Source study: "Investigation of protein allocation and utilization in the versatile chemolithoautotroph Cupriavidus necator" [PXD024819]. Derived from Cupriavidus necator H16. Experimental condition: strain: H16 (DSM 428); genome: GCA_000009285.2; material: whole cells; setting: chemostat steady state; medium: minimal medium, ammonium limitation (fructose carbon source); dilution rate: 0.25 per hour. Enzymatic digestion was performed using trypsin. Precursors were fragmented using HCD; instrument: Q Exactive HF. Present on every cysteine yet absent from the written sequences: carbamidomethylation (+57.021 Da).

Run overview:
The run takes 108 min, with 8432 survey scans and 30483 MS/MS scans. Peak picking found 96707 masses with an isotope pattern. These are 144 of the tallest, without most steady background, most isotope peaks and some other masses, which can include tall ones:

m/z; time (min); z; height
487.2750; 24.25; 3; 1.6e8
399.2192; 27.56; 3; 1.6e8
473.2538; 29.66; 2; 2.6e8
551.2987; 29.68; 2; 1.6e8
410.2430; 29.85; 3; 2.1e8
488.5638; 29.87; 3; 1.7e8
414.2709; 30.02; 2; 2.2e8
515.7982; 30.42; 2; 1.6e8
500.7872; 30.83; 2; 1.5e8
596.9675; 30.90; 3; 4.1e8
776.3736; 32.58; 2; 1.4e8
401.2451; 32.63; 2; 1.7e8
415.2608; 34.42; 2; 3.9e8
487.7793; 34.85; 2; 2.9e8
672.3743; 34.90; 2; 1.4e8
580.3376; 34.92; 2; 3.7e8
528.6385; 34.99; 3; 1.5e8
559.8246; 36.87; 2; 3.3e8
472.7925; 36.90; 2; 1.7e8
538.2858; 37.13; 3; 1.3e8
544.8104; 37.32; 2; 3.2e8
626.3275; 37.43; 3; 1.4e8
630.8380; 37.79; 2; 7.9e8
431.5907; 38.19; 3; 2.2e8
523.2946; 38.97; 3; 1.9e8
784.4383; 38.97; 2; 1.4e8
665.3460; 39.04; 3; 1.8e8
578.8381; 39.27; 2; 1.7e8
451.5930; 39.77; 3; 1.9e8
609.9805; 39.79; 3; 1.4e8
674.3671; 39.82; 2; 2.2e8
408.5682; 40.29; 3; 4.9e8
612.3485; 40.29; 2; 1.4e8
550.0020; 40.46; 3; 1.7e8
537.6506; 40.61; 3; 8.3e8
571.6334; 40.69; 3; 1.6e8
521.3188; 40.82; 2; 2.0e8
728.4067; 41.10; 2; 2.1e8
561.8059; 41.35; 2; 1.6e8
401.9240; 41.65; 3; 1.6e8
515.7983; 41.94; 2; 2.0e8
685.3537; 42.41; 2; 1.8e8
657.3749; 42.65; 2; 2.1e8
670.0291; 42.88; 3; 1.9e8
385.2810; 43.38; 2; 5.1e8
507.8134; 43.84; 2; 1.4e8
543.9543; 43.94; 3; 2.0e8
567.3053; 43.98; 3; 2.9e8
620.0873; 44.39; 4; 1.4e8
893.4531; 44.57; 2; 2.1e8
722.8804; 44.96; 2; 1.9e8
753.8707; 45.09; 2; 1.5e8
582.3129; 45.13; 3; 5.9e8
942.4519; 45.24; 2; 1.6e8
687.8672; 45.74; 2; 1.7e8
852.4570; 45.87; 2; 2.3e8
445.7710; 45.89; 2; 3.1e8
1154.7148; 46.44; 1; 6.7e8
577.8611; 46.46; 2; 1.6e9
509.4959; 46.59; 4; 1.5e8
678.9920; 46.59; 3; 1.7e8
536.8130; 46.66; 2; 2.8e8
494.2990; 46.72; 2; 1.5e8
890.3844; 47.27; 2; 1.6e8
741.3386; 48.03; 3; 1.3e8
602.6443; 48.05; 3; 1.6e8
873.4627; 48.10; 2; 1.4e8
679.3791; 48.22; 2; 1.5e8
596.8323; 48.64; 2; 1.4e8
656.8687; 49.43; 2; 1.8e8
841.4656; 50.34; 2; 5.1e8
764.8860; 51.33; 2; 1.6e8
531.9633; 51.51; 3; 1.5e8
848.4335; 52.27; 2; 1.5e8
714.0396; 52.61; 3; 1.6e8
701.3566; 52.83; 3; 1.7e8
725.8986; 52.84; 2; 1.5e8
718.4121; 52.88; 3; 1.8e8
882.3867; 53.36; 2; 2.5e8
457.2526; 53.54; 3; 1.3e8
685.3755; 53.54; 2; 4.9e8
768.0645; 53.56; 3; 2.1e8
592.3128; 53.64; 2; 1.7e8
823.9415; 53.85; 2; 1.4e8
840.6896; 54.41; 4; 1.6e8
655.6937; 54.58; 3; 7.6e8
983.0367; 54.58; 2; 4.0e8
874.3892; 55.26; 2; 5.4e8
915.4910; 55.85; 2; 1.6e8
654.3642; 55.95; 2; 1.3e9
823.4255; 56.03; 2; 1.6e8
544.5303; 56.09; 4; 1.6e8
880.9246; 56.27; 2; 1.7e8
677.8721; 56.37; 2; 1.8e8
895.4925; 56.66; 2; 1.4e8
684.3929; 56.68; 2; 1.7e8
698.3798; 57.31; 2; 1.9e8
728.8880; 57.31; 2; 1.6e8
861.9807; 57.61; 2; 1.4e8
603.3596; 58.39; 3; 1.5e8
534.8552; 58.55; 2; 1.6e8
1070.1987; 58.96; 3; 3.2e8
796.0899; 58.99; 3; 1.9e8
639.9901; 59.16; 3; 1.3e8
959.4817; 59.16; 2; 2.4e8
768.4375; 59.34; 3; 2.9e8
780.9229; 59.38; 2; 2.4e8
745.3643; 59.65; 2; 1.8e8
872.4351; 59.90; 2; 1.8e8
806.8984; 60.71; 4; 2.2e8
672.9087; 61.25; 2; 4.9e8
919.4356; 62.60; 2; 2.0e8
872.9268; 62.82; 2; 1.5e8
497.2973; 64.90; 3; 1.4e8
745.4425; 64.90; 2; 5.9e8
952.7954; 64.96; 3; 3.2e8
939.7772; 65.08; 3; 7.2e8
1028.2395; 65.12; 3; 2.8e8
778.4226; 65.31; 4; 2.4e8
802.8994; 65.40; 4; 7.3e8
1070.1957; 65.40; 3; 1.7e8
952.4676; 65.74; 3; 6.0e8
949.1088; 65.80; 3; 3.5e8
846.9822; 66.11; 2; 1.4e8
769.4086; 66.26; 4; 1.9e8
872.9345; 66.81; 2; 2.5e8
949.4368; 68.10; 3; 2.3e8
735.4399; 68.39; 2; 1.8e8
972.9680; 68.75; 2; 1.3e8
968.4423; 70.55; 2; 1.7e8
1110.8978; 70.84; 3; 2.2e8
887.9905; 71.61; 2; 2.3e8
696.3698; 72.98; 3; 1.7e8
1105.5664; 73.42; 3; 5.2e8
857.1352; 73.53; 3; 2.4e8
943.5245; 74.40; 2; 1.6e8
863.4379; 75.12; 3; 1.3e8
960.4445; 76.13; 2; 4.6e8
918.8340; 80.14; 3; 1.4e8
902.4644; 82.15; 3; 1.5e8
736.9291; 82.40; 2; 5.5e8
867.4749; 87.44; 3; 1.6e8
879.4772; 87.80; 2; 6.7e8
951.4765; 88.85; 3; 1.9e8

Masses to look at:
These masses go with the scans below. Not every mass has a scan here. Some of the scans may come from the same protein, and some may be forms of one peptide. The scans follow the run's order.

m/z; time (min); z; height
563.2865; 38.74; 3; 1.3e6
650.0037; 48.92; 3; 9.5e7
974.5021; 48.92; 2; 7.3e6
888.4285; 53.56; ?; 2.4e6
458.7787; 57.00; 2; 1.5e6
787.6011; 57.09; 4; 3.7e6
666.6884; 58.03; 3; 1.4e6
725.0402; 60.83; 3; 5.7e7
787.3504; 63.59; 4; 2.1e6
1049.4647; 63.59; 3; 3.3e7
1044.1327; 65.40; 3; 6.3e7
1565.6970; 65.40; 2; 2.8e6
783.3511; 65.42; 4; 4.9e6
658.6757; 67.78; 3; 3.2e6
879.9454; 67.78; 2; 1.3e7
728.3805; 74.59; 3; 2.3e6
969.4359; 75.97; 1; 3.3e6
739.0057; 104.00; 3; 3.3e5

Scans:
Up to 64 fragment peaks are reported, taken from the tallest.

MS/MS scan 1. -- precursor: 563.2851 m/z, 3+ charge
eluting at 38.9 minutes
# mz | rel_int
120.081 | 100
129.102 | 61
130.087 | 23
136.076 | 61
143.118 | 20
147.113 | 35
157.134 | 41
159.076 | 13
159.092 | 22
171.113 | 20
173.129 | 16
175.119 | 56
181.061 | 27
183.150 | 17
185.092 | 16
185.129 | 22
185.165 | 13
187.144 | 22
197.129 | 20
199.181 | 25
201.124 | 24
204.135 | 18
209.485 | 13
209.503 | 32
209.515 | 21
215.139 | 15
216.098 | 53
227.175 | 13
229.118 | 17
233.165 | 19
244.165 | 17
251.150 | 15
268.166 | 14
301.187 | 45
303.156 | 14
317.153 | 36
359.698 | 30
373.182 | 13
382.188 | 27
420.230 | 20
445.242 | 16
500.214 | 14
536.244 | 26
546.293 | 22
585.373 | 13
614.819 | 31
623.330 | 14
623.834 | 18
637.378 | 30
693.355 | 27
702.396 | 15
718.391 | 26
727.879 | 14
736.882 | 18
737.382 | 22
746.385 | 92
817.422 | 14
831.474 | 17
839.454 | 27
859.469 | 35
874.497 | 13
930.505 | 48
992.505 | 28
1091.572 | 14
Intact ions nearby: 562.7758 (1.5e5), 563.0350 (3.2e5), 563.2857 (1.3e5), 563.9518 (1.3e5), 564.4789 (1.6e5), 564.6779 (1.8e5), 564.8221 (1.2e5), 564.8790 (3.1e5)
Ions assigned:
120.081	Imm-F
129.102	y1-H2O
130.087	y1-NH3
147.113	y1
204.135	y2
216.098	b2
301.187	y3
382.188	internal PFH
445.242	y5
546.293	y6
614.819	y12^2
693.355	y7
727.879	y14-H2O^2
736.882	y14^2
737.382	y14^2+i
992.505	y10
1091.572	y11
Putative IDs:
  SQPFHVAEVFTGSPGK | firm
From: ATP synthase subunit beta (atpD, Q0K5M7)

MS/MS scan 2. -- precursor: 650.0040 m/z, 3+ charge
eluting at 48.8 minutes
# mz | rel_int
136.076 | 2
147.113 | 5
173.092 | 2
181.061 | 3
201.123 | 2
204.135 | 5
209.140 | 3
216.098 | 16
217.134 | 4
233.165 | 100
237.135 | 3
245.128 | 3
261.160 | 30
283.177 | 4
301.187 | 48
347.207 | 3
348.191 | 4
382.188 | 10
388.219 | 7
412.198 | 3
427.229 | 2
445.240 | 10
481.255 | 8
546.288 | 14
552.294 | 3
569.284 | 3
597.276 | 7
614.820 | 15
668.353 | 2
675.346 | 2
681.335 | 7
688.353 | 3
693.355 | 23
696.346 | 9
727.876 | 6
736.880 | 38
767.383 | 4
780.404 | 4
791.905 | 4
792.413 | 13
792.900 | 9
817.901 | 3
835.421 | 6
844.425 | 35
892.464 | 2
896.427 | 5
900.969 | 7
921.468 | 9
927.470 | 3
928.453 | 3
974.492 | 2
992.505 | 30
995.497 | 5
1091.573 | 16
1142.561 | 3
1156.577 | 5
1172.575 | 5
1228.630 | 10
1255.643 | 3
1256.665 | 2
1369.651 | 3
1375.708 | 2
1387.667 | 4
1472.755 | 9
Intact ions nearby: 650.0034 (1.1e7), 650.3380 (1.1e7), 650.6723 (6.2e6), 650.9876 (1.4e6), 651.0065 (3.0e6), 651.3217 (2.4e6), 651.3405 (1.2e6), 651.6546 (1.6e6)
Compared with scan 1, this peptide measures about 260.16 Da heavier. Recurring here: that scan's y3, y5, y6, y7, y10, y11, y12^2 and y14^2.
Ions assigned:
147.113	y1
201.123	internal LS
204.135	y2
209.140	internal HV-CO
216.098	internal SQ
217.134	internal PF-CO
233.165	a2
237.135	internal HV
245.128	internal PF
261.160	b2
283.177	y3-H2O
301.187	y3
348.191	b3
382.188	internal PFH
388.219	y4
427.229	y5-H2O
445.240	y5
481.255	internal PFHV
546.288	y6
552.294	internal PFHVA
614.820	y12^2
675.346	y7-H2O
681.335	internal PFHVAE
688.353	y13^2
693.355	y7
727.876	y14-H2O^2
736.880	y14^2
791.905	y15-H2O^2
835.421	y16-H2O^2
844.425	y16^2
900.969	y17^2
921.468	y9
974.492	y10-H2O
992.505	y10
1091.573	y11
1156.577	b10
1228.630	y12
1255.643	b11
1375.708	y13
1472.755	y14
Putative IDs:
  FLSQPFHVAEVFTGSPGK | firm
From: ATP synthase subunit beta (atpD, Q0K5M7)

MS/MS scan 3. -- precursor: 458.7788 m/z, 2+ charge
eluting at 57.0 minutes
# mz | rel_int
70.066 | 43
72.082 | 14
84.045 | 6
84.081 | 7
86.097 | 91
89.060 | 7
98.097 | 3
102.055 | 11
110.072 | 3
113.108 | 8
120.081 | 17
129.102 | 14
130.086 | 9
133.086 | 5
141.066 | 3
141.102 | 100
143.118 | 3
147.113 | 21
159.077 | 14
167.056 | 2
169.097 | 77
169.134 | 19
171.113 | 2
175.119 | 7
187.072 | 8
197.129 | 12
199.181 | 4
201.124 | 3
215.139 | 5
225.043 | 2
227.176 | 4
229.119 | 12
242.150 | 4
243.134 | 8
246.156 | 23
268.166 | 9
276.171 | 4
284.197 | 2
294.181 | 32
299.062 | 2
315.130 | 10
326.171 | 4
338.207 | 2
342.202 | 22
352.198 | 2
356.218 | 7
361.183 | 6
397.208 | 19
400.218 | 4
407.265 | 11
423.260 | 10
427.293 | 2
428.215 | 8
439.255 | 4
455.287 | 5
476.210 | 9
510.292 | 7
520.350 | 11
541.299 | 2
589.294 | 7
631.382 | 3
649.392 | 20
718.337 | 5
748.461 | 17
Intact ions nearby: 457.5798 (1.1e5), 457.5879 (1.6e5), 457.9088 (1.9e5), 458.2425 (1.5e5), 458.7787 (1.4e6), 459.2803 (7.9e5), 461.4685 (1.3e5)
Ions assigned: no ion series assigned
Putative IDs: no confident match

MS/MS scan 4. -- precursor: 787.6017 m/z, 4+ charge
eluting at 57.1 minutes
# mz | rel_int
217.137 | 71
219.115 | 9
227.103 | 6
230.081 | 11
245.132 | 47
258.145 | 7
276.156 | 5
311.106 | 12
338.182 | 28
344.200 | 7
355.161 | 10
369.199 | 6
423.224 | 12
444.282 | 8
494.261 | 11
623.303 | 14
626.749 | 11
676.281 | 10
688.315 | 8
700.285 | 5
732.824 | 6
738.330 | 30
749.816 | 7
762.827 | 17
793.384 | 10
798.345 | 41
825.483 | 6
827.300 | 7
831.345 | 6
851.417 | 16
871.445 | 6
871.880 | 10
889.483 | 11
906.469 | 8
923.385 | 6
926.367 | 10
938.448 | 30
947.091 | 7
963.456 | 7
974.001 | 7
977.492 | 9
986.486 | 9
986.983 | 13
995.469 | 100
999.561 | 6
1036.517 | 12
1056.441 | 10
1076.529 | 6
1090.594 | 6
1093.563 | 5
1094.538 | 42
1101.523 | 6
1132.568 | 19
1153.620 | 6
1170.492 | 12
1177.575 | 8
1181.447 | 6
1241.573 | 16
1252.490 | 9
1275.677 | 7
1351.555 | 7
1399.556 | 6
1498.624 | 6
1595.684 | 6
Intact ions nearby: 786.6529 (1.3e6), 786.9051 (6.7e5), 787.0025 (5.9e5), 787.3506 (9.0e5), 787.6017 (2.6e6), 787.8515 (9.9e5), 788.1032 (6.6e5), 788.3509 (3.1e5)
Ions assigned:
217.137	a2
219.115	internal AF
227.103	internal PE
245.132	b2
258.145	y2-H2O
276.156	y2
311.106	internal YM(+15.99)
344.200	b3
355.161	internal PEQ
423.224	y3
494.261	y4
623.303	y5
738.330	y6
762.827	b13^2
798.345	b14^2
851.417	y7
871.880	b15^2
938.448	y8
995.469	y9
1076.529	y10-H2O
1094.538	y10
1170.492	b10
1177.575	y11-CH4SO
1241.573	y11
1595.684	b14
Putative IDs:
  MLVDGECDHLPEQAFYM(+15.99)VGSIDEAFEK at M+1 | firm
From: ATP synthase subunit beta (atpD, Q0K5M7)

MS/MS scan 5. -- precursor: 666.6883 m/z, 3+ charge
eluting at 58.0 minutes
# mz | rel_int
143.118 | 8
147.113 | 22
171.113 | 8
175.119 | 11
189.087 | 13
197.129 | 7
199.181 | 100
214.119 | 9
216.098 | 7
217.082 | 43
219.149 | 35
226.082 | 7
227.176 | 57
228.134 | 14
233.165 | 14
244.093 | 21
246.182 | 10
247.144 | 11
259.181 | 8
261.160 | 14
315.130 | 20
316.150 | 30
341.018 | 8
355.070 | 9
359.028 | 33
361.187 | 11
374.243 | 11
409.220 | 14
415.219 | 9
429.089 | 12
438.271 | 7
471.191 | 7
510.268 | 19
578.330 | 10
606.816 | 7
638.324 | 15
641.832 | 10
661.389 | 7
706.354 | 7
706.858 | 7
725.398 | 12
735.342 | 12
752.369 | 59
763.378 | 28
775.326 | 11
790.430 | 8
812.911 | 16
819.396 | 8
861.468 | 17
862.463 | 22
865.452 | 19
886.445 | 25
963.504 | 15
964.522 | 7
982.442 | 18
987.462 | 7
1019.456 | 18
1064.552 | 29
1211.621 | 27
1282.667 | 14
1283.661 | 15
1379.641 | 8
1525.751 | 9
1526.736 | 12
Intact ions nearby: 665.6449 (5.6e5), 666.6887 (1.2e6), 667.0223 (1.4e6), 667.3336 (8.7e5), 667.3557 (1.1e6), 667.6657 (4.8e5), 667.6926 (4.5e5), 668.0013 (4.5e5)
Ions assigned:
147.113	y1
197.129	y3^2
199.181	a2
227.176	b2
246.182	y2
315.130	internal NEA
361.187	internal FVN
374.243	b3
578.330	y5
641.832	y11^2
706.354	y12^2
706.858	y12^2+i
725.398	y6
763.378	y13^2
812.911	y14^2
862.463	y7
886.445	y15^2
963.504	y8
1064.552	y9
1211.621	y10
1282.667	y11
1283.661	y11+i
1525.751	y13
Putative IDs:
  ILFVNEAFTTHFANFVK | firm
From: Taurine catabolism dioxygenase (H16_B1533, Q0K104)

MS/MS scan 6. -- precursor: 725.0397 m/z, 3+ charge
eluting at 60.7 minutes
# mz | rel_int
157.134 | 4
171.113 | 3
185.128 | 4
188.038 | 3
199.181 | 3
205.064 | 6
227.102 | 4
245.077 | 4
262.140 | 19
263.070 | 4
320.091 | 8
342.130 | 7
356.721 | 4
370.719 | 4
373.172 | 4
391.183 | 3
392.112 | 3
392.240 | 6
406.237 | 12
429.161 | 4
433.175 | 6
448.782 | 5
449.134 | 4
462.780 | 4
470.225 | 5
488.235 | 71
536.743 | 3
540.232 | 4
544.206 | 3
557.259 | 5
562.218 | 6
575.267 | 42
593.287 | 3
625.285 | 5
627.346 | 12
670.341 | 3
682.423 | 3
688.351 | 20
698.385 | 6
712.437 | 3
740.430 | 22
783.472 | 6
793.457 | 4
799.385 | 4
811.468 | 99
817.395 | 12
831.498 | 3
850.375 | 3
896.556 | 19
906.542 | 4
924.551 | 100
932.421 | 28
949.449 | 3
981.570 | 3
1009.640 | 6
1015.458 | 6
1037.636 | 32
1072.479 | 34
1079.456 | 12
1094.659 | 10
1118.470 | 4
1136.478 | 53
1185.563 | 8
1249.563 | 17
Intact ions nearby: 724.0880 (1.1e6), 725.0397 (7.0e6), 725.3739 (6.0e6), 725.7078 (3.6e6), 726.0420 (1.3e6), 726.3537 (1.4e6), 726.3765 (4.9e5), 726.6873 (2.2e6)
Ions assigned:
157.134	internal IA-CO
171.113	internal LG
185.128	internal IA
205.064	internal GM(+15.99)
227.102	internal PE
245.077	internal DE
262.140	y2
263.070	internal M(+15.99)D
320.091	internal GM(+15.99)D
342.130	internal PED
370.719	b6^2
373.172	y3-H2O
391.183	y3
392.112	internal M(+15.99)DE
406.237	b7^2
429.161	internal SPED
433.175	internal LGM(+15.99)D
449.134	internal GM(+15.99)DE
462.780	b8^2
470.225	y4-H2O
488.235	y4
540.232	y9^2
557.259	y5-H2O
575.267	y5
593.287	y11-CH4SO^2
625.285	y11^2
627.346	b5
670.341	y6-H2O
688.351	y6
712.437	a6
740.430	b6
783.472	a7
793.457	b7-H2O
799.385	y7-H2O
811.468	b7
817.395	y7
896.556	a8
906.542	b8-H2O
924.551	b8
932.421	y8
1009.640	a9
1015.458	y9-CH4SO
1037.636	b9
1072.479	y10-CH4SO
1079.456	y9
1094.659	b10
1118.470	y10-H2O
1136.478	y10
1185.563	y11-CH4SO
1249.563	y11
Putative IDs:
  ELRDIIAILGM(+15.99)DELSPEDK | firm
From: ATP synthase subunit beta (atpD, Q0K5M7)

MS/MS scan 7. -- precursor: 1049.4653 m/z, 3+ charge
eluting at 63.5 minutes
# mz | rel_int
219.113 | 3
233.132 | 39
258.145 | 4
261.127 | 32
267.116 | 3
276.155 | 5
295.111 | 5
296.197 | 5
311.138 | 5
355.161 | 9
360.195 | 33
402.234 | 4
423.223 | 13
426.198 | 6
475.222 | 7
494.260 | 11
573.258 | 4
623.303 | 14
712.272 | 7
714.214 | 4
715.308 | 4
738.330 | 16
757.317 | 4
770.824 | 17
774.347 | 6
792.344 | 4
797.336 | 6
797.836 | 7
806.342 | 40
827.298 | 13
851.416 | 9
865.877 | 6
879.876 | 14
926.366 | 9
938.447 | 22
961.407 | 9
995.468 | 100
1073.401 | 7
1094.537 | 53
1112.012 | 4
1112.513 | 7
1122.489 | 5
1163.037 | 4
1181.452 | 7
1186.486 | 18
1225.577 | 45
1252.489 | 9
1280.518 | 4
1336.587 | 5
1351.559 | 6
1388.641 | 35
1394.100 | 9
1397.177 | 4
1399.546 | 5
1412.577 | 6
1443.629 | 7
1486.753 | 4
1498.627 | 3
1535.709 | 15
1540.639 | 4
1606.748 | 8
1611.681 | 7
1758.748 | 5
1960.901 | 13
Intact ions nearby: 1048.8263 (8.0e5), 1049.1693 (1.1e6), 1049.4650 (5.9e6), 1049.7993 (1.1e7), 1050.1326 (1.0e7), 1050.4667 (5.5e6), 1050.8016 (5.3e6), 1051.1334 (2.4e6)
Ions assigned:
219.113	internal AF
233.132	a2
258.145	y2-H2O
261.127	b2
267.116	internal YM-CO
276.155	y2
295.111	internal YM
296.197	b3-CH4SO
311.138	internal FY
355.161	internal PEQ
360.195	b3
423.223	y3
426.198	internal PEQA
475.222	b4
494.260	y4
623.303	y5
738.330	y6
757.317	b7-CH4SO
770.824	b13^2
797.336	b14-H2O^2
797.836	b14-NH3^2
806.342	b14^2
851.416	y7
879.876	b15^2
938.447	y8
961.407	b16^2
995.468	y9
1073.401	b9
1094.537	y10
1122.489	b10-CH4SO
1186.486	b10
1225.577	y11
1336.587	y23^2
1388.641	y12
1394.100	y24^2
1412.577	b12
1443.629	y25^2
1535.709	y13
1540.639	b13
1606.748	y14
1611.681	b14
1758.748	b15
1960.901	y17
Putative IDs:
  M(+15.99)LVDGECDHLPEQAFYMVGSIDEAFEK | firm
From: ATP synthase subunit beta (atpD, Q0K5M7)

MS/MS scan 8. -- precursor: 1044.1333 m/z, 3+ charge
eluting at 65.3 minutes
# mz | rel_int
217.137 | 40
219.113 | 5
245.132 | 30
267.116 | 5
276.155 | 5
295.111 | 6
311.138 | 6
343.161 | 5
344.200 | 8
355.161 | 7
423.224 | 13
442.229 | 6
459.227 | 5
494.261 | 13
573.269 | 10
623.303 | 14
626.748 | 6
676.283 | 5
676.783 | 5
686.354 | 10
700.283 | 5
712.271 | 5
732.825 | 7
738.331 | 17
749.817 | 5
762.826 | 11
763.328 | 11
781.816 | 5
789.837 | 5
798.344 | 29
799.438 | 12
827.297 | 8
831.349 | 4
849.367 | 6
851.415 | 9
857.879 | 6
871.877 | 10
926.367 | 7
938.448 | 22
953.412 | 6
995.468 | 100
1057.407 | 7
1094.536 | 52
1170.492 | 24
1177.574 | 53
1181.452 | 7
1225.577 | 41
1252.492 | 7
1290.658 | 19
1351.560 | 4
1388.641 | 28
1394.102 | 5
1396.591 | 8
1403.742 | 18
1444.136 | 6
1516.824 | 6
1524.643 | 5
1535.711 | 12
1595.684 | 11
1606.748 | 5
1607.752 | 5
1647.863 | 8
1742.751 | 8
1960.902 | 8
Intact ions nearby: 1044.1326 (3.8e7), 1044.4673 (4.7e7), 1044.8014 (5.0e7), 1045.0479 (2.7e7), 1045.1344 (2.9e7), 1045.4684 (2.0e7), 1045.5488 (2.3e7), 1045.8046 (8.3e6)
Compared with scan 7, the neutral mass is about 16.00 Da lighter. Recurring here: that scan's y9, y10, y11, y12, y13, y14, y17 and y24^2. Moved by the same mass: scan 7's b2 to 245.132, b3 to 344.200, b4 to 459.227, b9 to 1057.407, b10 to 1170.492.
Ions assigned:
217.137	a2
219.113	internal AF
245.132	b2
267.116	internal YM-CO
276.155	y2
295.111	internal YM
311.138	internal FY
344.200	b3
355.161	internal PEQ
423.224	y3
459.227	b4
494.261	y4
623.303	y5
738.331	y6
762.826	b13^2
763.328	b13^2+i
789.837	b14-NH3^2
798.344	b14^2
851.415	y7
871.877	b15^2
938.448	y8
953.412	b16^2
995.468	y9
1057.407	b9
1094.536	y10
1170.492	b10
1225.577	y11
1388.641	y12
1394.102	y24^2
1396.591	b12
1524.643	b13
1535.711	y13
1595.684	b14
1606.748	y14
1607.752	y14+i
1742.751	b15
1960.902	y17
Putative IDs:
  MLVDGECDHLPEQAFYMVGSIDEAFEK | firm
From: ATP synthase subunit beta (atpD, Q0K5M7)
Looks chimeric with: GADVVMILLPDEQIADVYK/2 at m/z 1045.05, with b4 343.161, b5 442.229, b6 573.269, b7 686.354, b8 799.438, y10 1177.574, y11 1290.658, y12 1403.742, y13 1516.824, y14 1647.863

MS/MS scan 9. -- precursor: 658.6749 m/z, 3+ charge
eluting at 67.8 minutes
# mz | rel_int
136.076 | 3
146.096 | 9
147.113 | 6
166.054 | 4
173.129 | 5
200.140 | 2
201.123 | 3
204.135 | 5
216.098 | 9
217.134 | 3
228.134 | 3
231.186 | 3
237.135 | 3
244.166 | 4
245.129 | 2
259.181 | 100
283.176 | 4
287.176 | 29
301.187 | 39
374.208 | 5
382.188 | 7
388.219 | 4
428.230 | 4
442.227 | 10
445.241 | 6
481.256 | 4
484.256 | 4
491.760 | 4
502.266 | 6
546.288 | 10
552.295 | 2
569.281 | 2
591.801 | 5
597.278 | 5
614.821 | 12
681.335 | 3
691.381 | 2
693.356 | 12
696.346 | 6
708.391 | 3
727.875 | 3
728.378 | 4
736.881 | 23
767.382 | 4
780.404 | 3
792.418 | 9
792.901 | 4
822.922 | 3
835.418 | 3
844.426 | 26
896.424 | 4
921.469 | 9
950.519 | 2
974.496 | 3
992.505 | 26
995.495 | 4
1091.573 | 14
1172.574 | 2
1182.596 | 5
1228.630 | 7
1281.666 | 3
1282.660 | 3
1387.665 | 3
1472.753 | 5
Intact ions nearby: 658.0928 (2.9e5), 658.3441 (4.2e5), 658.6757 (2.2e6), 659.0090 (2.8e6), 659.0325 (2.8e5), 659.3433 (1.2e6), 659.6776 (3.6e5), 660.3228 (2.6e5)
Relative to scan 2, this peptide measures about 26.01 Da heavier. The peaks in common include scan 2's y9, y10, y11, y12, y12^2, y14, y14^2 and y16^2. Shifted by that mass: scan 2's b2 to 287.176, b3 to 374.208, b10 to 1182.596, b11 to 1281.666.
Ions assigned:
146.096	a1
147.113	y1
173.129	internal LS-CO
201.123	internal LS
204.135	y2
216.098	internal SQ
217.134	internal PF-CO
237.135	internal HV
245.129	internal PF
259.181	a2
283.176	y3-H2O
287.176	b2
301.187	y3
374.208	b3
382.188	internal PFH
388.219	y4
442.227	b7^2
445.241	y5
481.256	internal PFHV
484.256	b4-H2O
491.760	b8^2
502.266	b4
546.288	y6
552.295	internal PFHVA
591.801	b10^2
614.821	y12^2
681.335	internal PFHVAE
693.356	y7
727.875	y14-H2O^2
728.378	b6-H2O
736.881	y14^2
792.418	y8
835.418	y16-H2O^2
844.426	y16^2
921.469	y9
974.496	y10-H2O
992.505	y10
1091.573	y11
1182.596	b10
1228.630	y12
1281.666	b11
1282.660	b11+i
1472.753	y14
Putative IDs:
  (+26.02)-FLSQPFHVAEVFTGSPGK | fair
From: ATP synthase subunit beta (atpD, Q0K5M7), if the peptide is right

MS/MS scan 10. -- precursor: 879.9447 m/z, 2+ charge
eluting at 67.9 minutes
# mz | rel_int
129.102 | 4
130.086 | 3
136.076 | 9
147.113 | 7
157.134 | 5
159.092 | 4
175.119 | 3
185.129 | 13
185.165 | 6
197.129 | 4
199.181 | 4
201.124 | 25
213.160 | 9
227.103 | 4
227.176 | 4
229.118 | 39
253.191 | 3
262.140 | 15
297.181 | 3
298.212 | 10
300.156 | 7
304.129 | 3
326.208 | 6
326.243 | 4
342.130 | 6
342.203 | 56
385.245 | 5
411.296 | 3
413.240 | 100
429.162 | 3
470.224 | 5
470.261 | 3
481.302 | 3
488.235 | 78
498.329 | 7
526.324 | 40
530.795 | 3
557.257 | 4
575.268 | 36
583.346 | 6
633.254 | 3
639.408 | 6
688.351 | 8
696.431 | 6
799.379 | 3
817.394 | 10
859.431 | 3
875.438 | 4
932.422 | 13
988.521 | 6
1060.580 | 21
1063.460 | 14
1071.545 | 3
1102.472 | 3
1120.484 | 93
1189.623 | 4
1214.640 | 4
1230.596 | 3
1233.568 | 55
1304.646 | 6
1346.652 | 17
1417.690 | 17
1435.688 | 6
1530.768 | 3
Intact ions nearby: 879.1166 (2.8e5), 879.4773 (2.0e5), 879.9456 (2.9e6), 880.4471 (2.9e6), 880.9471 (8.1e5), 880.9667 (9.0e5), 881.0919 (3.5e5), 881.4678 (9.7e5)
Against scan 6, this peptide measures about 414.22 Da lighter. The peaks in common include that scan's y2, y4, y5, y6, y7 and y8.
Ions assigned:
129.102	y1-H2O
130.086	y1-NH3
147.113	y1
157.134	internal IA-CO
185.129	internal IA
199.181	internal II-CO
201.124	a2
227.103	internal PE
227.176	internal II
229.118	b2
262.140	y2
298.212	internal IIA
342.130	internal PED
342.203	b3
385.245	a4
411.296	internal IIAI
413.240	b4
429.162	internal SPED
470.224	y4-H2O
488.235	y4
498.329	a5
526.324	b5
557.257	y5-H2O
575.268	y5
639.408	b6
688.351	y6
696.431	b7
799.379	y7-H2O
817.394	y7
932.422	y8
1063.460	y9
1071.545	b10
1102.472	y10-H2O
1120.484	y10
1233.568	y11
1346.652	y12
1417.690	y13
1530.768	y14
Putative IDs:
  DIIAILGMDELSPEDK | firm
From: ATP synthase subunit beta (atpD, Q0K5M7)

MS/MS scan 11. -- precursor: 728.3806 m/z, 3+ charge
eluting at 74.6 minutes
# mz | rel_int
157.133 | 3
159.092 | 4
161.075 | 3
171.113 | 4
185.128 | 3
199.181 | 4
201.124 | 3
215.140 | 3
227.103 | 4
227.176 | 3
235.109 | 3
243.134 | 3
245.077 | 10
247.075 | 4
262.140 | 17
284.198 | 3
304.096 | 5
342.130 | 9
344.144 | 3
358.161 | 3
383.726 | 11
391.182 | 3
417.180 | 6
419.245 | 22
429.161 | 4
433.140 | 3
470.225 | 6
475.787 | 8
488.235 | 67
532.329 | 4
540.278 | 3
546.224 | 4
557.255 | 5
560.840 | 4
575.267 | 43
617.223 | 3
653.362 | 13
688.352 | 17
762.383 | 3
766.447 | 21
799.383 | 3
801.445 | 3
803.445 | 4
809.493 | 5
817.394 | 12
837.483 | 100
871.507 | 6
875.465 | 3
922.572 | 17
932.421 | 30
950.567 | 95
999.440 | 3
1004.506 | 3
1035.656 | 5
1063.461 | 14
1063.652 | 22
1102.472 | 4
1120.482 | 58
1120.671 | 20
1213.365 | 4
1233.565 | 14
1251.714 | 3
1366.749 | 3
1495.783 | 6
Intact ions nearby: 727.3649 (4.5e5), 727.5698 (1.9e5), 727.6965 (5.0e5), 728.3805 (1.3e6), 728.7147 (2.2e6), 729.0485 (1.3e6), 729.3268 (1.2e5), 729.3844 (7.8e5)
Ions assigned: no ion series assigned
Putative IDs: unassigned

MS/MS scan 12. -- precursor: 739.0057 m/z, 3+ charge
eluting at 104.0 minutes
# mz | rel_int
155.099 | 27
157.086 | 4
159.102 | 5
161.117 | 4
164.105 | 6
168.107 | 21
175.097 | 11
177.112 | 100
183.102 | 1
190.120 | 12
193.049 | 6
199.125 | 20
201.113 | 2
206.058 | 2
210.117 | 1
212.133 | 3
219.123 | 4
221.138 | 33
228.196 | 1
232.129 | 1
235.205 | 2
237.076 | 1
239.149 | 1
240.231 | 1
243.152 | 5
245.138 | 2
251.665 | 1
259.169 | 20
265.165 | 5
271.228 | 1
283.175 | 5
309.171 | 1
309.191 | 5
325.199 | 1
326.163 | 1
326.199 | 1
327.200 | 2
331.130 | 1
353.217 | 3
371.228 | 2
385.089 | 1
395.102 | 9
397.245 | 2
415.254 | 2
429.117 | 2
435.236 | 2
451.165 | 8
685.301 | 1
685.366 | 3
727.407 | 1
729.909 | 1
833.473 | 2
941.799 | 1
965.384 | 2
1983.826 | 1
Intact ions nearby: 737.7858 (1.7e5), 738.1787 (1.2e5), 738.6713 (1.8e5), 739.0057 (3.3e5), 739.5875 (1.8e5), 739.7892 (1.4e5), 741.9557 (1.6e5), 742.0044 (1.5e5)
Ions assigned: no ion series assigned
Putative IDs: unidentified

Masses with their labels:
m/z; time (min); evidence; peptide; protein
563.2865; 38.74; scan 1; SQPFHVAEVFTGSPGK; atpD
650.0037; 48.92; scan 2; FLSQPFHVAEVFTGSPGK; atpD
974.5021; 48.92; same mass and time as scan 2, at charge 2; FLSQPFHVAEVFTGSPGK; atpD
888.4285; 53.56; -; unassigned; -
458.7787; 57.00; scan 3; unassigned; -
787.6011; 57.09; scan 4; MLVDGECDHLPEQAFYM(+15.99)VGSIDEAFEK at M+1; atpD
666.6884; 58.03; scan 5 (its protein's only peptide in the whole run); ILFVNEAFTTHFANFVK; Taurine catabolism dioxygenase (Q0K104) (rests on one peptide)
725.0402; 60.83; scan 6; ELRDIIAILGM(+15.99)DELSPEDK; atpD
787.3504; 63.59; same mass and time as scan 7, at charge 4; M(+15.99)LVDGECDHLPEQAFYMVGSIDEAFEK; atpD
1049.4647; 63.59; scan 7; M(+15.99)LVDGECDHLPEQAFYMVGSIDEAFEK; atpD
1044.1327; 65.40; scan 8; MLVDGECDHLPEQAFYMVGSIDEAFEK; atpD
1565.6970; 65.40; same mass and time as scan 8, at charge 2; MLVDGECDHLPEQAFYMVGSIDEAFEK; atpD
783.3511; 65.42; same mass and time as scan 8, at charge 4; MLVDGECDHLPEQAFYMVGSIDEAFEK; atpD
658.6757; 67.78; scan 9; (+26.02)-FLSQPFHVAEVFTGSPGK (uncertain); atpD, if the peptide is right
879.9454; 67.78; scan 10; DIIAILGMDELSPEDK; atpD
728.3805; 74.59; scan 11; unassigned; -
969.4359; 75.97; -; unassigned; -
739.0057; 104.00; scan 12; unassigned; -

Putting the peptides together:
- Scans 1, 2, 4, 6, 7, 8 and 10: 5 peptides of ATP synthase subunit beta (atpD, Q0K5M7). These scans cover residues 376-394, 406-423 and 436-462 of its 467 residues. Scan 9 may belong here too.